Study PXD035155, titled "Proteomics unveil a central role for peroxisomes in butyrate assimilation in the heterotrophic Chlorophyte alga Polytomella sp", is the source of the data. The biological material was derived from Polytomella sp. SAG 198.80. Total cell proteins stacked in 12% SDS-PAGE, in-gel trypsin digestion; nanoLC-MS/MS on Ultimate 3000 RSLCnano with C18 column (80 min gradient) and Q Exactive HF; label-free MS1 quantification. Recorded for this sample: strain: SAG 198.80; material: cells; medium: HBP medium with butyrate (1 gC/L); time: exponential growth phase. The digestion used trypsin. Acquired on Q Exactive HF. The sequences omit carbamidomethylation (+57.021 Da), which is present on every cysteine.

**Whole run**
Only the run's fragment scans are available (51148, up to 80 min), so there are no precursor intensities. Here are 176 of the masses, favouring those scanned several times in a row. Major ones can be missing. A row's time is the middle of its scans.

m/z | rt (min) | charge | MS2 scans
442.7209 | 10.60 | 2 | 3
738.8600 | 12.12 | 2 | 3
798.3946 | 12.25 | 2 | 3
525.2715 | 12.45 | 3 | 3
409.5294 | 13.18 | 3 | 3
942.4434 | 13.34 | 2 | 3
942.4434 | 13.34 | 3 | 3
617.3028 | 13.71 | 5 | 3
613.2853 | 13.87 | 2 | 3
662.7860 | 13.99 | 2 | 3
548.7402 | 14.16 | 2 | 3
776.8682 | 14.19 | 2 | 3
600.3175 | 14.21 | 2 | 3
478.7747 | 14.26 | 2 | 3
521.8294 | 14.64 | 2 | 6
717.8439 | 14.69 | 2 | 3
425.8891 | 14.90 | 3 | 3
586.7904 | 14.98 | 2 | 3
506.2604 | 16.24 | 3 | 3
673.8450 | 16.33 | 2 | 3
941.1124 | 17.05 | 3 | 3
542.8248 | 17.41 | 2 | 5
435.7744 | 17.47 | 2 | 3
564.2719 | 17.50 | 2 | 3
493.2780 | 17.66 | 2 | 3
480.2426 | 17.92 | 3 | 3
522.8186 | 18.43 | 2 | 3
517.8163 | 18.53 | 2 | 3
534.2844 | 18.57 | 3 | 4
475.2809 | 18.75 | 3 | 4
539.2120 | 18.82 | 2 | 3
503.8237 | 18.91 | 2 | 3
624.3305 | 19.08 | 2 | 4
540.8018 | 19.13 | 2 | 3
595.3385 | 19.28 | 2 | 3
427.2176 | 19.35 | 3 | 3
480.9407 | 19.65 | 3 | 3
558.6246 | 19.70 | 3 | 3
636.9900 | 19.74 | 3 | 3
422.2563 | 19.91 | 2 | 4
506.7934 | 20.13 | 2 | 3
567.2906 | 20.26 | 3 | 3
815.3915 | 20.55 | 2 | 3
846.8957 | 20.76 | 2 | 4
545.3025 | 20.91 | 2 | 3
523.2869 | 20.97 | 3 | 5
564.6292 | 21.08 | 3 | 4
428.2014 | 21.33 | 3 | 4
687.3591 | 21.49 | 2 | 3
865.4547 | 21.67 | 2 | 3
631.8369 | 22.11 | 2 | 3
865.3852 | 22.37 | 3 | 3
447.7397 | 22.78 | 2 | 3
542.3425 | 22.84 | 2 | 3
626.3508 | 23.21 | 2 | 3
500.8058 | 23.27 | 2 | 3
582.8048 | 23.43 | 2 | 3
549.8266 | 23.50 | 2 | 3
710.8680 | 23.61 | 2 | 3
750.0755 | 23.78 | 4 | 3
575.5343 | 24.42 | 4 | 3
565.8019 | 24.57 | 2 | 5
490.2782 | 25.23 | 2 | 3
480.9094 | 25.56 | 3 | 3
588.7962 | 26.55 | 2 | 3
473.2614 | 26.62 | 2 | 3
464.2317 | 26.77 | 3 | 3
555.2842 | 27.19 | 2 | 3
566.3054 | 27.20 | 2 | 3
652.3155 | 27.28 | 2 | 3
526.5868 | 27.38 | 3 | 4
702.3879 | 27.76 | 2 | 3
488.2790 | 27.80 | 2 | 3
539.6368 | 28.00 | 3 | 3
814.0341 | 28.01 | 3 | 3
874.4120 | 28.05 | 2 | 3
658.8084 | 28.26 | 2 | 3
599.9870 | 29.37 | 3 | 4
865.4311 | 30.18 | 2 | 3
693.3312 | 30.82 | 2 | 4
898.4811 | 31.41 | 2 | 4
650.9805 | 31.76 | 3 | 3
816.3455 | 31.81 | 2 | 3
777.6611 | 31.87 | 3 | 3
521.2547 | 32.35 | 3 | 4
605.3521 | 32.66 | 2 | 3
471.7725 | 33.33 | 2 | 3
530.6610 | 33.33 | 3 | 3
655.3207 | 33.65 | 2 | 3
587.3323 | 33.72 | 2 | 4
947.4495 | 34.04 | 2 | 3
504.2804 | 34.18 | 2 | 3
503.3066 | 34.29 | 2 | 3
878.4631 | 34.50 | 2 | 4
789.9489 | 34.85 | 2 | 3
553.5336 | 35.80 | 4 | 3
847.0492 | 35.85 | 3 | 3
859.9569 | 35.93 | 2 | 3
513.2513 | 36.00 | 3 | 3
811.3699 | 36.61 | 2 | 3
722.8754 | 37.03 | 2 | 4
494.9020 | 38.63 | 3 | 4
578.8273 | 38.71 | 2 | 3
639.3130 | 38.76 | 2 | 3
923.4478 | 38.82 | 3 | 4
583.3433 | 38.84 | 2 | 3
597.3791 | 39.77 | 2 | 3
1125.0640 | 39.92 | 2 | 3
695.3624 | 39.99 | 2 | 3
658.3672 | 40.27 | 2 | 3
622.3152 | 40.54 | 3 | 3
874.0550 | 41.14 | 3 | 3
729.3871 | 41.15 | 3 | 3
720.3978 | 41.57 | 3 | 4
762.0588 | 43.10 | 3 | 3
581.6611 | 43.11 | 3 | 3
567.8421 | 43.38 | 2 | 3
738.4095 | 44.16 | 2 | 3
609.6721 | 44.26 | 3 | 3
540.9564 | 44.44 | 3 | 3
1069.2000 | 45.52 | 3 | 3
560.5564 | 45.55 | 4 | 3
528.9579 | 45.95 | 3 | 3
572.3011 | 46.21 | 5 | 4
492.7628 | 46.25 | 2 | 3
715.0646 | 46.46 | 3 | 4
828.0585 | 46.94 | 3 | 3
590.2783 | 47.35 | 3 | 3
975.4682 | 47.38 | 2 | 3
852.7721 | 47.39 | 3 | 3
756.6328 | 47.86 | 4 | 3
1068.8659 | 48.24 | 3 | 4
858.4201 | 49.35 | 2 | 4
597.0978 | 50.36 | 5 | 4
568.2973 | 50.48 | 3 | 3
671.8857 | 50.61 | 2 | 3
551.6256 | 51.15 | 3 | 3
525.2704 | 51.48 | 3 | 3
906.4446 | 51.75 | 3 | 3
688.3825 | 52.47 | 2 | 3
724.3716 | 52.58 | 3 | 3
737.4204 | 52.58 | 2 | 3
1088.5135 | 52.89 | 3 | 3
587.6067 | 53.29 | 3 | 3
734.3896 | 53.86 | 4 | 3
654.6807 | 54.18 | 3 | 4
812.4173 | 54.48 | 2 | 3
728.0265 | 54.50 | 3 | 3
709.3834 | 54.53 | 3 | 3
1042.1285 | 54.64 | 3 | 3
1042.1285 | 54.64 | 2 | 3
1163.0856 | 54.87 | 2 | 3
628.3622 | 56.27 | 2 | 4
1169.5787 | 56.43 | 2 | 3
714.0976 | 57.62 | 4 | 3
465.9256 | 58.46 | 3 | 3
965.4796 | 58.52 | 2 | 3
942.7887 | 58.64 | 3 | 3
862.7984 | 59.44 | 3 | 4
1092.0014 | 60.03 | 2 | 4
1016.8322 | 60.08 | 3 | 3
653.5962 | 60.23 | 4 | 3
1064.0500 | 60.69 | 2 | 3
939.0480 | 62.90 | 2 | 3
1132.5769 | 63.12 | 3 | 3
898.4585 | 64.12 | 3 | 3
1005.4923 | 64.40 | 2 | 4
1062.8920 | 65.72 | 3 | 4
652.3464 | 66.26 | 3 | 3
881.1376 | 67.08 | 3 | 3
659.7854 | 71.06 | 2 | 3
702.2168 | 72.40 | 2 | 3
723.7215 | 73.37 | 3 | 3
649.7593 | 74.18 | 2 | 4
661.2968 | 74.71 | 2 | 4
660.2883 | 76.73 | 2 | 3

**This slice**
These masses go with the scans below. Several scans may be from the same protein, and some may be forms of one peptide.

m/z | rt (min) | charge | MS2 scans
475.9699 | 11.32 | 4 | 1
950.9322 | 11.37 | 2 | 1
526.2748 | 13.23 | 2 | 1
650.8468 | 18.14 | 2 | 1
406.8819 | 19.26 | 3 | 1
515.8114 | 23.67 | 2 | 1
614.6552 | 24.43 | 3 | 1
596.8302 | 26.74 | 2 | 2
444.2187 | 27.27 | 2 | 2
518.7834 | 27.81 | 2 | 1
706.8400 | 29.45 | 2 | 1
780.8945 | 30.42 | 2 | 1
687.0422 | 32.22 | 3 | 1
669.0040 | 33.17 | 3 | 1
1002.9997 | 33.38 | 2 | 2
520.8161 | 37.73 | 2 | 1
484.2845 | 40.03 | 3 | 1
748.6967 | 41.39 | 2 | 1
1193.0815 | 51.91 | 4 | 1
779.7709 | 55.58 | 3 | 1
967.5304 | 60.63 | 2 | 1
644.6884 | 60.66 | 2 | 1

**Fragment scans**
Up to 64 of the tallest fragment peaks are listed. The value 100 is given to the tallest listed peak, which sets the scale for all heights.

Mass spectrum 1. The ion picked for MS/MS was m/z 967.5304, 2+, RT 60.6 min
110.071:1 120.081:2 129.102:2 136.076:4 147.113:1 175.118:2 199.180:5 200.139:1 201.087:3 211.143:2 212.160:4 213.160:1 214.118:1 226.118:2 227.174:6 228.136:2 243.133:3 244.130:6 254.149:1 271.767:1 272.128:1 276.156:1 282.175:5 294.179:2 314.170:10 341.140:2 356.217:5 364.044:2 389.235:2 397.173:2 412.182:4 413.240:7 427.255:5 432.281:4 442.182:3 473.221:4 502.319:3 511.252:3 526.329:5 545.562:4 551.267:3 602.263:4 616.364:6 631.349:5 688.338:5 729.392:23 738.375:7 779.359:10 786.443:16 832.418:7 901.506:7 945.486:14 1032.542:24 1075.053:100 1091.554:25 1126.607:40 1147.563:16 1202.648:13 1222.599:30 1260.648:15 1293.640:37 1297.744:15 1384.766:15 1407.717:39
Assignment: AELVLLAMGFTGPEATLAK with an M+2 precursor
Match confidence: very strong, 99%
From: Glutamate synthase (PPAR00522_LOCUS19646, A0A7S0VFS1, Polytomella parva)
Peaks accounted for: 120.081: immonium F, 129.102: y1-H2O, 147.113: y1, 200.139: y2-H2O, 201.087: b2, 314.170: b3, 413.240: b4, 432.281: y4, 526.329: b5, 786.443: y8, 1091.554: y11, 1222.599: y12, 1293.640: y13

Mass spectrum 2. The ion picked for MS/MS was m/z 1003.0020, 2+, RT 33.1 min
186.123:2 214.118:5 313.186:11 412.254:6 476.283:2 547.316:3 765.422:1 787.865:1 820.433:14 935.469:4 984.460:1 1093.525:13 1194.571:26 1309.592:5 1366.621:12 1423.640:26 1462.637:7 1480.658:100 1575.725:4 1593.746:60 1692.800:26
Assignment: NVVVIGGGDTGTDCIATSLR
Match confidence: very strong, 99%
From: Glutamate synthase (PPAR00522_LOCUS19646, A0A7S0VFS1, Polytomella parva)
Peaks accounted for: 186.123: a2, 214.118: b2, 313.186: b3, 412.254: b4, 476.283: y4, 547.316: y5, 820.433: y7, 935.469: y8, 1093.525: y10, 1194.571: y11, 1309.592: y12, 1366.621: y13, 1423.640: y14, 1462.637: y15-H2O, 1480.658: y15, 1575.725: y16-H2O, 1593.746: y16, 1692.800: y17

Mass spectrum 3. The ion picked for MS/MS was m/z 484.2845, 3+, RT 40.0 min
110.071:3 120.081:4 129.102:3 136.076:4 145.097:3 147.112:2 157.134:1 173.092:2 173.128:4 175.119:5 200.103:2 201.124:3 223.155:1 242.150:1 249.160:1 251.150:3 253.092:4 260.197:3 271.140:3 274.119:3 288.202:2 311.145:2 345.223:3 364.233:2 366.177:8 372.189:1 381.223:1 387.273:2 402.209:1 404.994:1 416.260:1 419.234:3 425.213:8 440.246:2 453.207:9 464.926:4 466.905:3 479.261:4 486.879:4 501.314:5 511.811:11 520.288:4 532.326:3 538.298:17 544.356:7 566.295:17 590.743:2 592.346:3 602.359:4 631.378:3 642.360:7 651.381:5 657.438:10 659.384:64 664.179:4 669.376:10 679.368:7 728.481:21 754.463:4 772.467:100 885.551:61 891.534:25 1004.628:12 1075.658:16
Assignment: LSLDHLIGTNVLR
Match confidence: very strong, 99%
From: NUC153 domain-containing protein (PPAR00522_LOCUS14246, A0A7S0V3K7, Polytomella parva)
Peaks accounted for: 110.071: immonium H, 173.128: a2, 175.119: y1, 201.124: b2, 223.155: internal HL-CO, 251.150: internal HL, 253.092: internal DH, 288.202: y2, 364.233: internal HLI, 366.177: internal LDH, 372.189: internal GTNV, 387.273: y3, 453.207: internal SLDH, 479.261: internal LDHL, 501.314: y4, 511.811: y9²⁺, 538.298: a5, 566.295: b5, 602.359: y5, 642.360: y6-NH3, 651.381: a6, 659.384: y6, 669.376: y12²⁺, 679.368: b6, 754.463: y7-H2O, 772.467: y7, 885.551: y8

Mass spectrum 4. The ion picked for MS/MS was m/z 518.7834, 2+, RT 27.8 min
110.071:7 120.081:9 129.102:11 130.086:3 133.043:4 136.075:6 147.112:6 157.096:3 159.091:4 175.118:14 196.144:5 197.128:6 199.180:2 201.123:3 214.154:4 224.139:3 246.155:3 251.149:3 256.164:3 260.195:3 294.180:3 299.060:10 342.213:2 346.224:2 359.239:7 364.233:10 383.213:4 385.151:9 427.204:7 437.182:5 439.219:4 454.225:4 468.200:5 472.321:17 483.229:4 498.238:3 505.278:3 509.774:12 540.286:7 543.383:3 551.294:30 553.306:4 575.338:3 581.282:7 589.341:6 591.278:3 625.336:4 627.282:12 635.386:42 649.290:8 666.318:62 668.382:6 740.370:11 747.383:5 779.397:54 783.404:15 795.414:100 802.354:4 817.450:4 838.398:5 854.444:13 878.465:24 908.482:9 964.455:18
Assignment: GVVLDFTQR with an M+2 precursor
Match confidence: strong, 90%
From: dolichyl-phosphate beta-glucosyltransferase (PPAR00522_LOCUS11621, A0A7S0YGR4, Polytomella parva)
Peaks accounted for: 120.081: immonium F, 129.102: a2, 157.096: b2, 175.118: y1, 256.164: b3, 551.294: y4, 649.290: y5-NH3, 666.318: y5, 779.397: y6, 878.465: y7

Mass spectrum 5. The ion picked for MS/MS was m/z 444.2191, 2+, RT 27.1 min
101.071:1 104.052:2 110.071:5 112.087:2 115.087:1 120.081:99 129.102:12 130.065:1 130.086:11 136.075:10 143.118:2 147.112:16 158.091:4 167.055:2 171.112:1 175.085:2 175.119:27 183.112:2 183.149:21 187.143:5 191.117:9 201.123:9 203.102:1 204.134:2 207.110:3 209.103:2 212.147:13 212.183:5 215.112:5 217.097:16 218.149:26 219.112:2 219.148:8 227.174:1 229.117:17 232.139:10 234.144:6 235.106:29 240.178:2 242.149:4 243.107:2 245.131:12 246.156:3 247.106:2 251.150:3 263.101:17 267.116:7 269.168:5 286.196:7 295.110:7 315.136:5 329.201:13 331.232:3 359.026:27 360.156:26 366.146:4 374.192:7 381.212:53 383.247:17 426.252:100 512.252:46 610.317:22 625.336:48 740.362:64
Assignment: FDFFPSK
Match confidence: very weak, 35%
Other contenders: something else (moderate, 65%)
From: Nucleosome assembly protein (PPAR00522_LOCUS18731, A0A7S0YPN8, Polytomella parva), if the peptide is right
Peaks accounted for: 120.081: immonium F, 129.102: y1-H2O, 130.086: y1-NH3, 147.112: y1, 234.144: y2, 235.106: a2, 263.101: b2, 625.336: y5, 740.362: y6

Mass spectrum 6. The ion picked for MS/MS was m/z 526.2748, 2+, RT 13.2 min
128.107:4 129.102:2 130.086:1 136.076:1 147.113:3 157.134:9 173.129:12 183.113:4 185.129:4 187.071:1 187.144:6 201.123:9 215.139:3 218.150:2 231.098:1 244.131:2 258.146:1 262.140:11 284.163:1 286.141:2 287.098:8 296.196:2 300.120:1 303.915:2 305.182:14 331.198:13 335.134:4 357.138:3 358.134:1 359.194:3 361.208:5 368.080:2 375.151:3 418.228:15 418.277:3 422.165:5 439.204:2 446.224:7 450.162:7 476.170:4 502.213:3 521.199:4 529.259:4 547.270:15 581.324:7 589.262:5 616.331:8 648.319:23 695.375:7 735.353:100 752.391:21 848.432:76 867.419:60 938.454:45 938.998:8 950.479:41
Assignment: LADGNYISAK
Match confidence: very strong, 99%
From: Glutamate synthase (PPAR00522_LOCUS19646, A0A7S0VFS1, Polytomella parva)
Peaks accounted for: 129.102: y1-H2O, 130.086: y1-NH3, 136.076: immonium Y, 147.113: y1, 157.134: a2, 185.129: b2, 187.071: internal AD, 201.123: y2-NH3, 218.150: y2, 287.098: internal DGN, 305.182: y3, 335.134: internal GNY, 358.134: internal ADGN, 450.162: internal DGNY, 581.324: y5, 695.375: y6, 752.391: y7, 867.419: y8, 938.454: y9
Likely interfering peptide: VTLSTEGVDK [z=2] - 262.140: y2, 361.208: y3, 418.228: y4, 547.270: y5, 648.319: y6, 735.353: y7, 848.432: y8

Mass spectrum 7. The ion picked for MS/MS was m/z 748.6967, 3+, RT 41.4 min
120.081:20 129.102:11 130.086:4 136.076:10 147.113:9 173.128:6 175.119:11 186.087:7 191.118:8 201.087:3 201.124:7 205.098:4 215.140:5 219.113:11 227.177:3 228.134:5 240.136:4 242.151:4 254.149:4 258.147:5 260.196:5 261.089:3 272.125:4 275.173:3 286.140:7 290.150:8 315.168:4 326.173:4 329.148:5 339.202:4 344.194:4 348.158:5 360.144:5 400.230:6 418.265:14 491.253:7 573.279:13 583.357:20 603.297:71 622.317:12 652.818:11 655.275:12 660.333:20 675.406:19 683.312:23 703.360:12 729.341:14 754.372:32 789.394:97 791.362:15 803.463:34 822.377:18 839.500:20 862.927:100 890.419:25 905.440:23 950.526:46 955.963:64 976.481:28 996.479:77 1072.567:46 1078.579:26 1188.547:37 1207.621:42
Assignment: ANFGEFATTVPGVFAAGDCRR with an M+1 precursor
Match confidence: strong, 90%
From: Glutamate synthase (PPAR00522_LOCUS19646, A0A7S0VFS1, Polytomella parva)
Peaks accounted for: 120.081: immonium F, 175.119: y1, 186.087: b2, 254.149: internal VPG, 290.150: internal FAA, 348.158: internal EFA, 491.253: y3, 603.297: y11²⁺, 703.360: y13²⁺, 789.394: y15²⁺, 862.927: y16²⁺, 955.963: y18²⁺, 1188.547: y11-NH3

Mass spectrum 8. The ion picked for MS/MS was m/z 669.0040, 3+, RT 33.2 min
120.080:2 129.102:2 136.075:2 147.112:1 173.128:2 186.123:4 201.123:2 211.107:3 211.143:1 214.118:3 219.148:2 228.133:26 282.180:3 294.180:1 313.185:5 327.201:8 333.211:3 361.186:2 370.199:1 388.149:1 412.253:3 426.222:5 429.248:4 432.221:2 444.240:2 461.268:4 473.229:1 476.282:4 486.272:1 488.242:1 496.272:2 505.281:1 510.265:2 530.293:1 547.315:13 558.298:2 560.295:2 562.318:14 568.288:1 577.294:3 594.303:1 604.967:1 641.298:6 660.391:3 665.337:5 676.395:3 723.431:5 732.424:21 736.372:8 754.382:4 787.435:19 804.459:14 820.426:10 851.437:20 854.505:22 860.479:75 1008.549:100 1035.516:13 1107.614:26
Same neutral mass as scan 2, at another charge and at about the same time. The peaks in common include that scan's b2, b3, b4, y4, y5 and y7.
Assignment: NVVVIGGGDTGTDCIATSLR
Match confidence: strong, 90%
From: Glutamate synthase (PPAR00522_LOCUS19646, A0A7S0VFS1, Polytomella parva)
Peaks accounted for: 186.123: a2, 214.118: b2, 313.185: b3, 412.253: b4, 476.282: y4, 530.293: y5-NH3, 547.315: y5, 820.426: y7
Likely interfering peptide: KVTVLGAAGGIGQPLSM[Oxidation]LM[Oxidation]K [z=3] - 147.112: y1, 641.298: y5, 754.382: y6, 851.437: y7, 854.505: b10

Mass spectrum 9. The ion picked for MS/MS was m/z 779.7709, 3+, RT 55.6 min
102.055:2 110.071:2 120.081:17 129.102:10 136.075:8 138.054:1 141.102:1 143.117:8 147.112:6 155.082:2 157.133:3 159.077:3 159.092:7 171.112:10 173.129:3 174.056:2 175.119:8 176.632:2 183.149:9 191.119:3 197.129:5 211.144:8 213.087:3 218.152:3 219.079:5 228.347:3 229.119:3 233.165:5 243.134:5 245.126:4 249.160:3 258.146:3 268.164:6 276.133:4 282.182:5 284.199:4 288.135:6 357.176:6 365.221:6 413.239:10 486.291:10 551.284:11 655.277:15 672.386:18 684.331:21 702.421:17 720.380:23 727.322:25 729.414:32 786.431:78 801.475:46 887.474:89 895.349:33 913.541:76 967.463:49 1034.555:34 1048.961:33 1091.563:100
Assignment: FLKAELVLLAM[Oxidation]GFTGPEATLAK with an M+1 precursor
Match confidence: strong, 90%
From: Glutamate synthase (PPAR00522_LOCUS19646, A0A7S0VFS1, Polytomella parva)
Peaks accounted for: 102.055: immonium E, 120.081: immonium F, 129.102: y1-H2O, 147.112: y1, 155.082: internal GP, 159.077: internal TG, 218.152: y2, 219.079: internal AM[Oxidation], 233.165: a2, 243.134: internal EL, 413.239: internal AELV, 486.291: y5-NH3, 702.421: b6, 729.414: y7, 786.431: y8, 801.475: b7, 887.474: y9, 1034.555: y10, 1091.563: y11

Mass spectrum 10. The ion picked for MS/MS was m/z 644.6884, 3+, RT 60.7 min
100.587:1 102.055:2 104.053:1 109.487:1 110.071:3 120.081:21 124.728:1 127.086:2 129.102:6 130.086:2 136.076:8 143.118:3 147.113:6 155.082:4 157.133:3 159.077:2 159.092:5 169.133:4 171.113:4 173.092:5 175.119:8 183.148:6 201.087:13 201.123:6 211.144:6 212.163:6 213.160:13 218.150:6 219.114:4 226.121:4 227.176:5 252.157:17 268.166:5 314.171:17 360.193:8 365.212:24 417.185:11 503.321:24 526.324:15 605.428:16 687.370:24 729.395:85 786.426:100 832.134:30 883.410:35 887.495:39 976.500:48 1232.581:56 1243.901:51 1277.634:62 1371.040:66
Assignment: AELVLLAMGFTGPEATLAK
Match confidence: very strong, 99%
From: Glutamate synthase (PPAR00522_LOCUS19646, A0A7S0VFS1, Polytomella parva)
Peaks accounted for: 102.055: immonium E, 104.053: immonium M, 120.081: immonium F, 129.102: y1-H2O, 130.086: y1-NH3, 147.113: y1, 173.092: a2, 201.087: b2, 201.123: y2-NH3, 218.150: y2, 314.171: b3, 365.212: y7²⁺, 503.321: y5, 526.324: b5

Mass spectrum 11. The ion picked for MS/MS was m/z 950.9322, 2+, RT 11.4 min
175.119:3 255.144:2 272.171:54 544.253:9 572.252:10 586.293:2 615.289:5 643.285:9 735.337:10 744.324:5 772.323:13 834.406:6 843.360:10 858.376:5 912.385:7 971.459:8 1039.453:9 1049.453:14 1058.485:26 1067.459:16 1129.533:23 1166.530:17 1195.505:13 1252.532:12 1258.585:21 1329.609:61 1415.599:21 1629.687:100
Assignment: VDYGHAEASHVYGQDPR
Match confidence: very strong, 99%
From: Glutamate synthase (PPAR00522_LOCUS19646, A0A7S0VFS1, Polytomella parva)
Peaks accounted for: 175.119: y1, 255.144: y2-NH3, 272.171: y2, 544.253: a5, 572.252: b5, 615.289: a6, 643.285: b6, 735.337: y6, 772.323: b7, 834.406: y7, 843.360: b8, 912.385: b9-H2O, 971.459: y8, 1039.453: a10, 1049.453: b10-H2O, 1058.485: y9, 1067.459: b10, 1129.533: y10, 1166.530: b11, 1258.585: y11, 1329.609: b12, 1629.687: b15

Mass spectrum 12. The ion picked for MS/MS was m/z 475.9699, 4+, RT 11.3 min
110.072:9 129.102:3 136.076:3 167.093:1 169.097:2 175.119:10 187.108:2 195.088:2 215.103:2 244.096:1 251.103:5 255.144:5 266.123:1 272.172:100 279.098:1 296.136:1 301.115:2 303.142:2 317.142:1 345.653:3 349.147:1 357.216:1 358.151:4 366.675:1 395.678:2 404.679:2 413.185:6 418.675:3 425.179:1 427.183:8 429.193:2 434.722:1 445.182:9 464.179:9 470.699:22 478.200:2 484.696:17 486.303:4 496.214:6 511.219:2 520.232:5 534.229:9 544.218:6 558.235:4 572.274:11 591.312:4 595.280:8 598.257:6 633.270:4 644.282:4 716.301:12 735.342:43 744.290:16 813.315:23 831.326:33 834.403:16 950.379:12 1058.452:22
The same neutral mass as scan 11, at another charge and at about the same time. Recurring here: that scan's y1, y2, y6 and y7.
Assignment: VDYGHAEASHVYGQDPR
Match confidence: strong, 90%
From: Glutamate synthase (PPAR00522_LOCUS19646, A0A7S0VFS1, Polytomella parva)
Peaks accounted for: 110.072: immonium H, 136.076: immonium Y, 167.093: internal GH-CO, 175.119: y1, 187.108: a2, 195.088: internal GH, 215.103: b2, 251.103: internal DY-CO, 255.144: y2-NH3, 266.123: internal GHA, 272.172: y2, 279.098: internal DY, 296.136: internal ASH, 301.115: internal GQD, 358.151: internal YGH, 413.185: b8-H2O²⁺, 425.179: internal EASH, 464.179: internal YGQD, 534.229: b10²⁺, 572.274: y5, 735.342: y6, 834.403: y7

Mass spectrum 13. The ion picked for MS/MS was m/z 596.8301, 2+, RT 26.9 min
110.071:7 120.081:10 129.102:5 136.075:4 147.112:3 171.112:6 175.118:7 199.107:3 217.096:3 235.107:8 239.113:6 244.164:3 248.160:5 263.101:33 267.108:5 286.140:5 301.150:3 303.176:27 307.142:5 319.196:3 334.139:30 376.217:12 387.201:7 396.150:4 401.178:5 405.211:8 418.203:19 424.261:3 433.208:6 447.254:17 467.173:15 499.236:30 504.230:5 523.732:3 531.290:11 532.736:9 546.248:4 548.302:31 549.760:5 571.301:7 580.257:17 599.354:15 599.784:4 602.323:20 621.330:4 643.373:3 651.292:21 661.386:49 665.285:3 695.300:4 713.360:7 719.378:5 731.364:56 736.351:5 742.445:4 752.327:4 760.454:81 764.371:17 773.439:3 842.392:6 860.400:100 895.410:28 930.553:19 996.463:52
Assignment: FDAVVLTAGATK
Match confidence: very strong, 99%
From: Glutamate synthase (PPAR00522_LOCUS19646, A0A7S0VFS1, Polytomella parva)
Peaks accounted for: 120.081: immonium F, 129.102: y1-H2O, 147.112: y1, 235.107: a2, 248.160: y2, 263.101: b2, 286.140: internal DAV, 301.150: internal TAGA, 319.196: y3, 334.139: b3, 376.217: y4, 405.211: a4, 433.208: b4, 447.254: y5, 548.302: y6, 643.373: y7-H2O, 661.386: y7, 742.445: y8-H2O, 760.454: y8, 930.553: y10

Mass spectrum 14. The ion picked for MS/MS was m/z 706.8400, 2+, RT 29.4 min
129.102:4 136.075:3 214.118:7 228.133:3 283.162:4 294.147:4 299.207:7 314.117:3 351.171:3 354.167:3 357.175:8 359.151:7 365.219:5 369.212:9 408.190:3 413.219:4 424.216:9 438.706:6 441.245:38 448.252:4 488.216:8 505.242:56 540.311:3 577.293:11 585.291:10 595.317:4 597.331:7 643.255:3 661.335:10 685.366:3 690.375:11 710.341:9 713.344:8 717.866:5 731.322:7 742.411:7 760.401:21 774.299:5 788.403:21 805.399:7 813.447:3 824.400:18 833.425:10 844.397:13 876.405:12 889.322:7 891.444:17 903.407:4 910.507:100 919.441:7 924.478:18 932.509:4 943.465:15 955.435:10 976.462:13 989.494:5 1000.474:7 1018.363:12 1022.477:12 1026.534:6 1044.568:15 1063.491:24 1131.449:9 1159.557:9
Assignment: VGGLMMYGVPNM[Oxidation]K
Match confidence: very strong, 99%
From: Glutamate synthase (PPAR00522_LOCUS19646, A0A7S0VFS1, Polytomella parva)
Peaks accounted for: 129.102: a2, 136.075: immonium Y, 214.118: b3, 294.147: y2, 408.190: y3, 441.245: y4-CH4SO, 488.216: y4-NH3, 505.242: y4, 540.311: y5-CH4SO, 597.331: y6-CH4SO, 661.335: y6, 760.401: y7-CH4SO, 824.400: y7, 955.435: y8, 1022.477: y9-CH4SO
Likely interfering peptide: SDGVKDELVLSGNDIESVSR [z=3] - 448.252: y4, 577.293: y5, 690.375: y6, 731.322: b7, 805.399: y7, 844.397: b8, 919.441: y8, 943.465: b9, 976.462: y9, 1063.491: y10

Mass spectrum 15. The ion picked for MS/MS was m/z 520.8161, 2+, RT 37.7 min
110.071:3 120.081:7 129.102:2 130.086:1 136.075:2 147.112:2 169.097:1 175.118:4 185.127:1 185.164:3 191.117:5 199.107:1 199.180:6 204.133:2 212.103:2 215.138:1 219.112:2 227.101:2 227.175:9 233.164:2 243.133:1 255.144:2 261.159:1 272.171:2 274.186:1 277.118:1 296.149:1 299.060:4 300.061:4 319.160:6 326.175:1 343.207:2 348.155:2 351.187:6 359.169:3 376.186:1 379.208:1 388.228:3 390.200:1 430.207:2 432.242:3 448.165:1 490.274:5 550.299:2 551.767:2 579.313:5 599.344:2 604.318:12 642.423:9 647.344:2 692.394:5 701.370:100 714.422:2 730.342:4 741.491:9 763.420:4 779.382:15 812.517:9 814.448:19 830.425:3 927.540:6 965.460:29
Assignment: ILIPNFAPR
Match confidence: very strong, 99%
From: dolichyl-phosphate beta-glucosyltransferase (PPAR00522_LOCUS11621, A0A7S0YGR4, Polytomella parva)
Peaks accounted for: 120.081: immonium F, 169.097: internal AP, 175.118: y1, 191.117: internal FA-CO, 199.180: a2, 212.103: internal PN, 219.112: internal FA, 227.175: b2, 255.144: y2-NH3, 272.171: y2, 343.207: y3, 351.187: y6²⁺, 359.169: internal PNF, 430.207: internal PNFA, 490.274: y4, 604.318: y5, 701.370: y6, 814.448: y7, 927.540: y8

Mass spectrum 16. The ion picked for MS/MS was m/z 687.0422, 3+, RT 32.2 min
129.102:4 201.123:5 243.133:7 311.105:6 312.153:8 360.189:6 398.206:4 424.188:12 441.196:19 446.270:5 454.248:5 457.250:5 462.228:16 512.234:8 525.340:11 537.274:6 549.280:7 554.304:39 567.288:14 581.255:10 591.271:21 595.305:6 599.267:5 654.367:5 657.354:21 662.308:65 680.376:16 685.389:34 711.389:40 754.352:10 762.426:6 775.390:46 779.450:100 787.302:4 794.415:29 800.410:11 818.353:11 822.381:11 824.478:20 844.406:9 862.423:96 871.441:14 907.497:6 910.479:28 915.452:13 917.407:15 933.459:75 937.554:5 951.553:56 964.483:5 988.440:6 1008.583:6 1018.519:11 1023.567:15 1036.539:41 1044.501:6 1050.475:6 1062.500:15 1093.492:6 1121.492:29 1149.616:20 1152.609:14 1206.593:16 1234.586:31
Assignment: HGATSIINLELMPKPPANR
Match confidence: very strong, 99%
From: Glutamate synthase (PPAR00522_LOCUS19646, A0A7S0VFS1, Polytomella parva)
Peaks accounted for: 454.248: b9²⁺, 457.250: y4, 537.274: y5-NH3, 549.280: b6-H2O, 554.304: y5, 567.288: b6, 680.376: b7, 762.426: y7-NH3, 779.450: y7, 794.415: b8, 907.497: b9, 910.479: y8, 1018.519: b10-H2O, 1023.567: y9, 1036.539: b10, 1149.616: b11, 1152.609: y10

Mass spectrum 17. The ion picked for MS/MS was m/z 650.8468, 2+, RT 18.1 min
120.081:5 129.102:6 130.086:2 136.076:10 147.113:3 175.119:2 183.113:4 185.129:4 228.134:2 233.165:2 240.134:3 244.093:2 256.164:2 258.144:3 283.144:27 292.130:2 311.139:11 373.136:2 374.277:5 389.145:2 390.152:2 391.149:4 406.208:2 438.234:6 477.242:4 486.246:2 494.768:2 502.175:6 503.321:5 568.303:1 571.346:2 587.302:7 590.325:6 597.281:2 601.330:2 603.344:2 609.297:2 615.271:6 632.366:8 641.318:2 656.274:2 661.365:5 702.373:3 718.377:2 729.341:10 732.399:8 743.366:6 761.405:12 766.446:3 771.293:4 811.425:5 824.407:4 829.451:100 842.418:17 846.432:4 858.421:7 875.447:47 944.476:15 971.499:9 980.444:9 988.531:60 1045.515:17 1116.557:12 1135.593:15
Assignment: LAATDPAALASSGR
Match confidence: very strong, 99%
From: Uncharacterized protein (PPAR00522_LOCUS2834, A0A7S0Y8Q8, Polytomella parva)
Peaks accounted for: 175.119: y1, 185.129: b2, 240.134: internal PAA, 256.164: b3, 406.208: y4, 477.242: y5, 590.325: y6, 661.365: y7, 732.399: y8, 829.451: y9, 944.476: y10, 1045.515: y11, 1116.557: y12

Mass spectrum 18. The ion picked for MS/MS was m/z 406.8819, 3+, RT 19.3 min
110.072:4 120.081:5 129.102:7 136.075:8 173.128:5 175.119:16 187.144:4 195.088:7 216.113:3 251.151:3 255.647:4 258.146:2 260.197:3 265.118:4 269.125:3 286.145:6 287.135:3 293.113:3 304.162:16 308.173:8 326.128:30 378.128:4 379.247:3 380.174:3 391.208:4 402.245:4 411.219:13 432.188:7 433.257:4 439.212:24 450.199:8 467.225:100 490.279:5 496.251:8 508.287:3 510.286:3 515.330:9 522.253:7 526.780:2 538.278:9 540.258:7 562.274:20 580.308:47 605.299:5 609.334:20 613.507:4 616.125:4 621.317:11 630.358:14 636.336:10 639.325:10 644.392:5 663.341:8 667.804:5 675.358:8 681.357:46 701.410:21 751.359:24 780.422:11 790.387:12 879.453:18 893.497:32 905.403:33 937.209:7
Assignment: MGHLVTLYER
Match confidence: very strong, 99%
From: Glutamate synthase (PPAR00522_LOCUS19646, A0A7S0VFS1, Polytomella parva)
Peaks accounted for: 110.072: immonium H, 136.075: immonium Y, 175.119: y1, 195.088: internal GH, 251.151: internal HL, 265.118: internal YE-CO, 287.135: y2-NH3, 293.113: internal YE, 304.162: y2, 308.173: internal GHL, 326.128: b3, 411.219: a4, 439.212: b4, 450.199: y3-NH3, 467.225: y3, 510.286: a5, 538.278: b5, 580.308: y4, 621.317: b6-H2O, 639.325: b6, 663.341: y5-H2O, 681.357: y5, 780.422: y6

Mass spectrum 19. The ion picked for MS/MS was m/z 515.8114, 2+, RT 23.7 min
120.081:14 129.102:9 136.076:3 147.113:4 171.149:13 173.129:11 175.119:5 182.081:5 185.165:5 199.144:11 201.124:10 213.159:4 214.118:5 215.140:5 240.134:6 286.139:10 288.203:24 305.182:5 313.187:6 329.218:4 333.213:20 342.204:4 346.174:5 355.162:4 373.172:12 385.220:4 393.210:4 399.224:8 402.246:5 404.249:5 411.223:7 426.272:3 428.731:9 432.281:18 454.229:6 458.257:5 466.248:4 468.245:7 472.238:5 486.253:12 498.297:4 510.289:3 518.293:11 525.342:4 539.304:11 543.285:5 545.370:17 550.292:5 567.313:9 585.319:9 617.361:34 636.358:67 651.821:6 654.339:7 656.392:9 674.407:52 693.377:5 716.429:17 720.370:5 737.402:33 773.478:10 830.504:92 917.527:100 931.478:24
Assignment: LSGVEIVSVK
Match confidence: very strong, 99%
From: Glutamate synthase (PPAR00522_LOCUS19646, A0A7S0VFS1, Polytomella parva)
Peaks accounted for: 129.102: y1-H2O, 147.113: y1, 173.129: a2, 185.165: internal IV-CO, 201.124: b2, 213.159: internal IV, 240.134: b3-H2O, 286.139: internal GVE, 333.213: y3, 342.204: internal VEI, 373.172: internal SGVE, 399.224: internal GVEI, 432.281: y4, 468.245: b5-H2O, 486.253: b5, 545.370: y5, 656.392: y6-H2O, 674.407: y6, 773.478: y7, 830.504: y8, 917.527: y9

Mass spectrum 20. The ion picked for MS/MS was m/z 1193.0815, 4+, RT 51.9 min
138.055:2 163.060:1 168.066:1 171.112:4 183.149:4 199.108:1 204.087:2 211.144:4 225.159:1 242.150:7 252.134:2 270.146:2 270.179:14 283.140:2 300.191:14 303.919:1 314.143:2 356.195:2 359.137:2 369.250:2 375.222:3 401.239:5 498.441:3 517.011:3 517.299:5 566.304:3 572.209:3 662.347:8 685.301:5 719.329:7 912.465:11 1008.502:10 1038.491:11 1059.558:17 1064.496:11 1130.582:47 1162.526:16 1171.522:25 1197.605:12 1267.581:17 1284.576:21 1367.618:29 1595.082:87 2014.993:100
Assignment: no confident match

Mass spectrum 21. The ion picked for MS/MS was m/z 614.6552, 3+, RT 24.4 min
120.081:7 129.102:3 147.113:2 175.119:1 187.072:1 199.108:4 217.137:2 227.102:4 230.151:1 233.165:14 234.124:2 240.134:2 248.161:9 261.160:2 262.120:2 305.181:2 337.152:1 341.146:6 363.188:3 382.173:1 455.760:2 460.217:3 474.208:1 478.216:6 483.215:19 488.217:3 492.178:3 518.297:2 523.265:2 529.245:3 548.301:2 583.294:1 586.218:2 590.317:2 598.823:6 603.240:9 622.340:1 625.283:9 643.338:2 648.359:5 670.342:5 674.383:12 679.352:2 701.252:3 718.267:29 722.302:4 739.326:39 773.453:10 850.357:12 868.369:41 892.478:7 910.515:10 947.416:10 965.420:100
Assignment: EGVNFVTNAHVGVNVSAK
Match confidence: very strong, 99%
From: Glutamate synthase (PPAR00522_LOCUS19646, A0A7S0VFS1, Polytomella parva)
Peaks accounted for: 120.081: immonium F, 129.102: y1-H2O, 147.113: y1, 187.072: b2, 305.181: y3, 382.173: b4-H2O, 455.760: y9²⁺, 518.297: y5, 529.245: b5-H2O, 548.301: y11²⁺, 590.317: y12-NH3²⁺, 598.823: y12²⁺, 648.359: y13²⁺, 674.383: y7, 773.453: y8, 910.515: y9
Likely interfering peptide: FLPENFDDTK [z=2] - 248.161: y2, 261.160: b2, 363.188: y3, 478.216: y4, 625.283: y5, 739.326: y6, 868.369: y7, 965.420: y8

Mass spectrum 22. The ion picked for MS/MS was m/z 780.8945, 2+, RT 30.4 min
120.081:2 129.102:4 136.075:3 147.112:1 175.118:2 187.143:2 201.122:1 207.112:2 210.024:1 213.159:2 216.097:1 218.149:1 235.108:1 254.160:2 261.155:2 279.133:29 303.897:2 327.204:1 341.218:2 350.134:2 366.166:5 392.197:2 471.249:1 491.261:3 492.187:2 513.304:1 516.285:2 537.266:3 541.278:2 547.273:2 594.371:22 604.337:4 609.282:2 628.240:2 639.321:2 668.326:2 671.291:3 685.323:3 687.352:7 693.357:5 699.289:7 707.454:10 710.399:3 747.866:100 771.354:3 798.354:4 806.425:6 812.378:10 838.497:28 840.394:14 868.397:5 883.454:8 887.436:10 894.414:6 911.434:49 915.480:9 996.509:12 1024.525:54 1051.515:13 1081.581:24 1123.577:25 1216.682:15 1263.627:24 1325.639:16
Assignment: AYDEGWMIPRPPK with an M+1 precursor
Match confidence: strong, 85%
Other contenders: something else (very weak, 15%)
From: Glutamate synthase (PPAR00522_LOCUS19646, A0A7S0VFS1, Polytomella parva)
Peaks accounted for: 129.102: y1-H2O, 136.075: immonium Y, 147.112: y1, 207.112: a2, 235.108: b2, 341.218: y3, 350.134: b3, 594.371: y5, 707.454: y6, 838.497: y7

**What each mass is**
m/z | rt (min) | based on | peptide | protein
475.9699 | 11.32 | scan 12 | VDYGHAEASHVYGQDPR | Glutamate synthase (A0A7S0VFS1)
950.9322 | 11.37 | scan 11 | VDYGHAEASHVYGQDPR | Glutamate synthase (A0A7S0VFS1)
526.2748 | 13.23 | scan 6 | LADGNYISAK | Glutamate synthase (A0A7S0VFS1)
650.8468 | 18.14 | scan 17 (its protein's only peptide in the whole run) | LAATDPAALASSGR | Uncharacterized protein (A0A7S0Y8Q8) (rests on one peptide)
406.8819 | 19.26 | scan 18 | MGHLVTLYER | Glutamate synthase (A0A7S0VFS1)
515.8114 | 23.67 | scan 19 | LSGVEIVSVK | Glutamate synthase (A0A7S0VFS1)
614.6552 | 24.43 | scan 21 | EGVNFVTNAHVGVNVSAK | Glutamate synthase (A0A7S0VFS1)
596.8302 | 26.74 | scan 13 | FDAVVLTAGATK | Glutamate synthase (A0A7S0VFS1)
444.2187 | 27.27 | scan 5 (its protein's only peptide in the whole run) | FDFFPSK (only a guess) | Nucleosome assembly protein (A0A7S0YPN8), if the peptide is right (rests on one peptide)
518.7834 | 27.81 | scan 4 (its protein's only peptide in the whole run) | GVVLDFTQR with an M+2 precursor | dolichyl-phosphate beta-glucosyltransferase (A0A7S0YGR4) (rests on one peptide)
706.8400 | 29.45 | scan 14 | VGGLMMYGVPNM[Oxidation]K | Glutamate synthase (A0A7S0VFS1)
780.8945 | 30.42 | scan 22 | AYDEGWMIPRPPK with an M+1 precursor | Glutamate synthase (A0A7S0VFS1)
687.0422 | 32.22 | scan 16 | HGATSIINLELMPKPPANR | Glutamate synthase (A0A7S0VFS1)
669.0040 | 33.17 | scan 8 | NVVVIGGGDTGTDCIATSLR | Glutamate synthase (A0A7S0VFS1)
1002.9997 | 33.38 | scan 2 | NVVVIGGGDTGTDCIATSLR | Glutamate synthase (A0A7S0VFS1)
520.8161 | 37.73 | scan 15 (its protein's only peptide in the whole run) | ILIPNFAPR | dolichyl-phosphate beta-glucosyltransferase (A0A7S0YGR4) (rests on one peptide)
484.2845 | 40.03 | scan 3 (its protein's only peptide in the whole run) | LSLDHLIGTNVLR | NUC153 domain-containing protein (A0A7S0V3K7) (rests on one peptide)
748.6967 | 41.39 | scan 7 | ANFGEFATTVPGVFAAGDCRR with an M+1 precursor | Glutamate synthase (A0A7S0VFS1)
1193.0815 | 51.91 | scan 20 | not assigned | -
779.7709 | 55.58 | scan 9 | FLKAELVLLAM[Oxidation]GFTGPEATLAK with an M+1 precursor | Glutamate synthase (A0A7S0VFS1)
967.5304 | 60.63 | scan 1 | AELVLLAMGFTGPEATLAK with an M+2 precursor | Glutamate synthase (A0A7S0VFS1)
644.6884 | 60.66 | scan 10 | AELVLLAMGFTGPEATLAK | Glutamate synthase (A0A7S0VFS1)

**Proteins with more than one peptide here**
- Scans 1, 2, 6, 7, 8, 9, 10, 11, 12, 13, 14, 16, 18, 19, 21 and 22: 13 peptides of Glutamate synthase (PPAR00522_LOCUS19646, A0A7S0VFS1, Polytomella parva). These scans cover residues 169-181, 207-216, 220-232, 249-266, 272-283, 316-325, 328-366, 381-397, 414-423, 444-465 and 479-499 of its 538 residues.
- Scans 4 and 15: 2 peptides of dolichyl-phosphate beta-glucosyltransferase (PPAR00522_LOCUS11621, A0A7S0YGR4, Polytomella parva). These scans cover residues 113-121 and 178-186 of its 346 residues.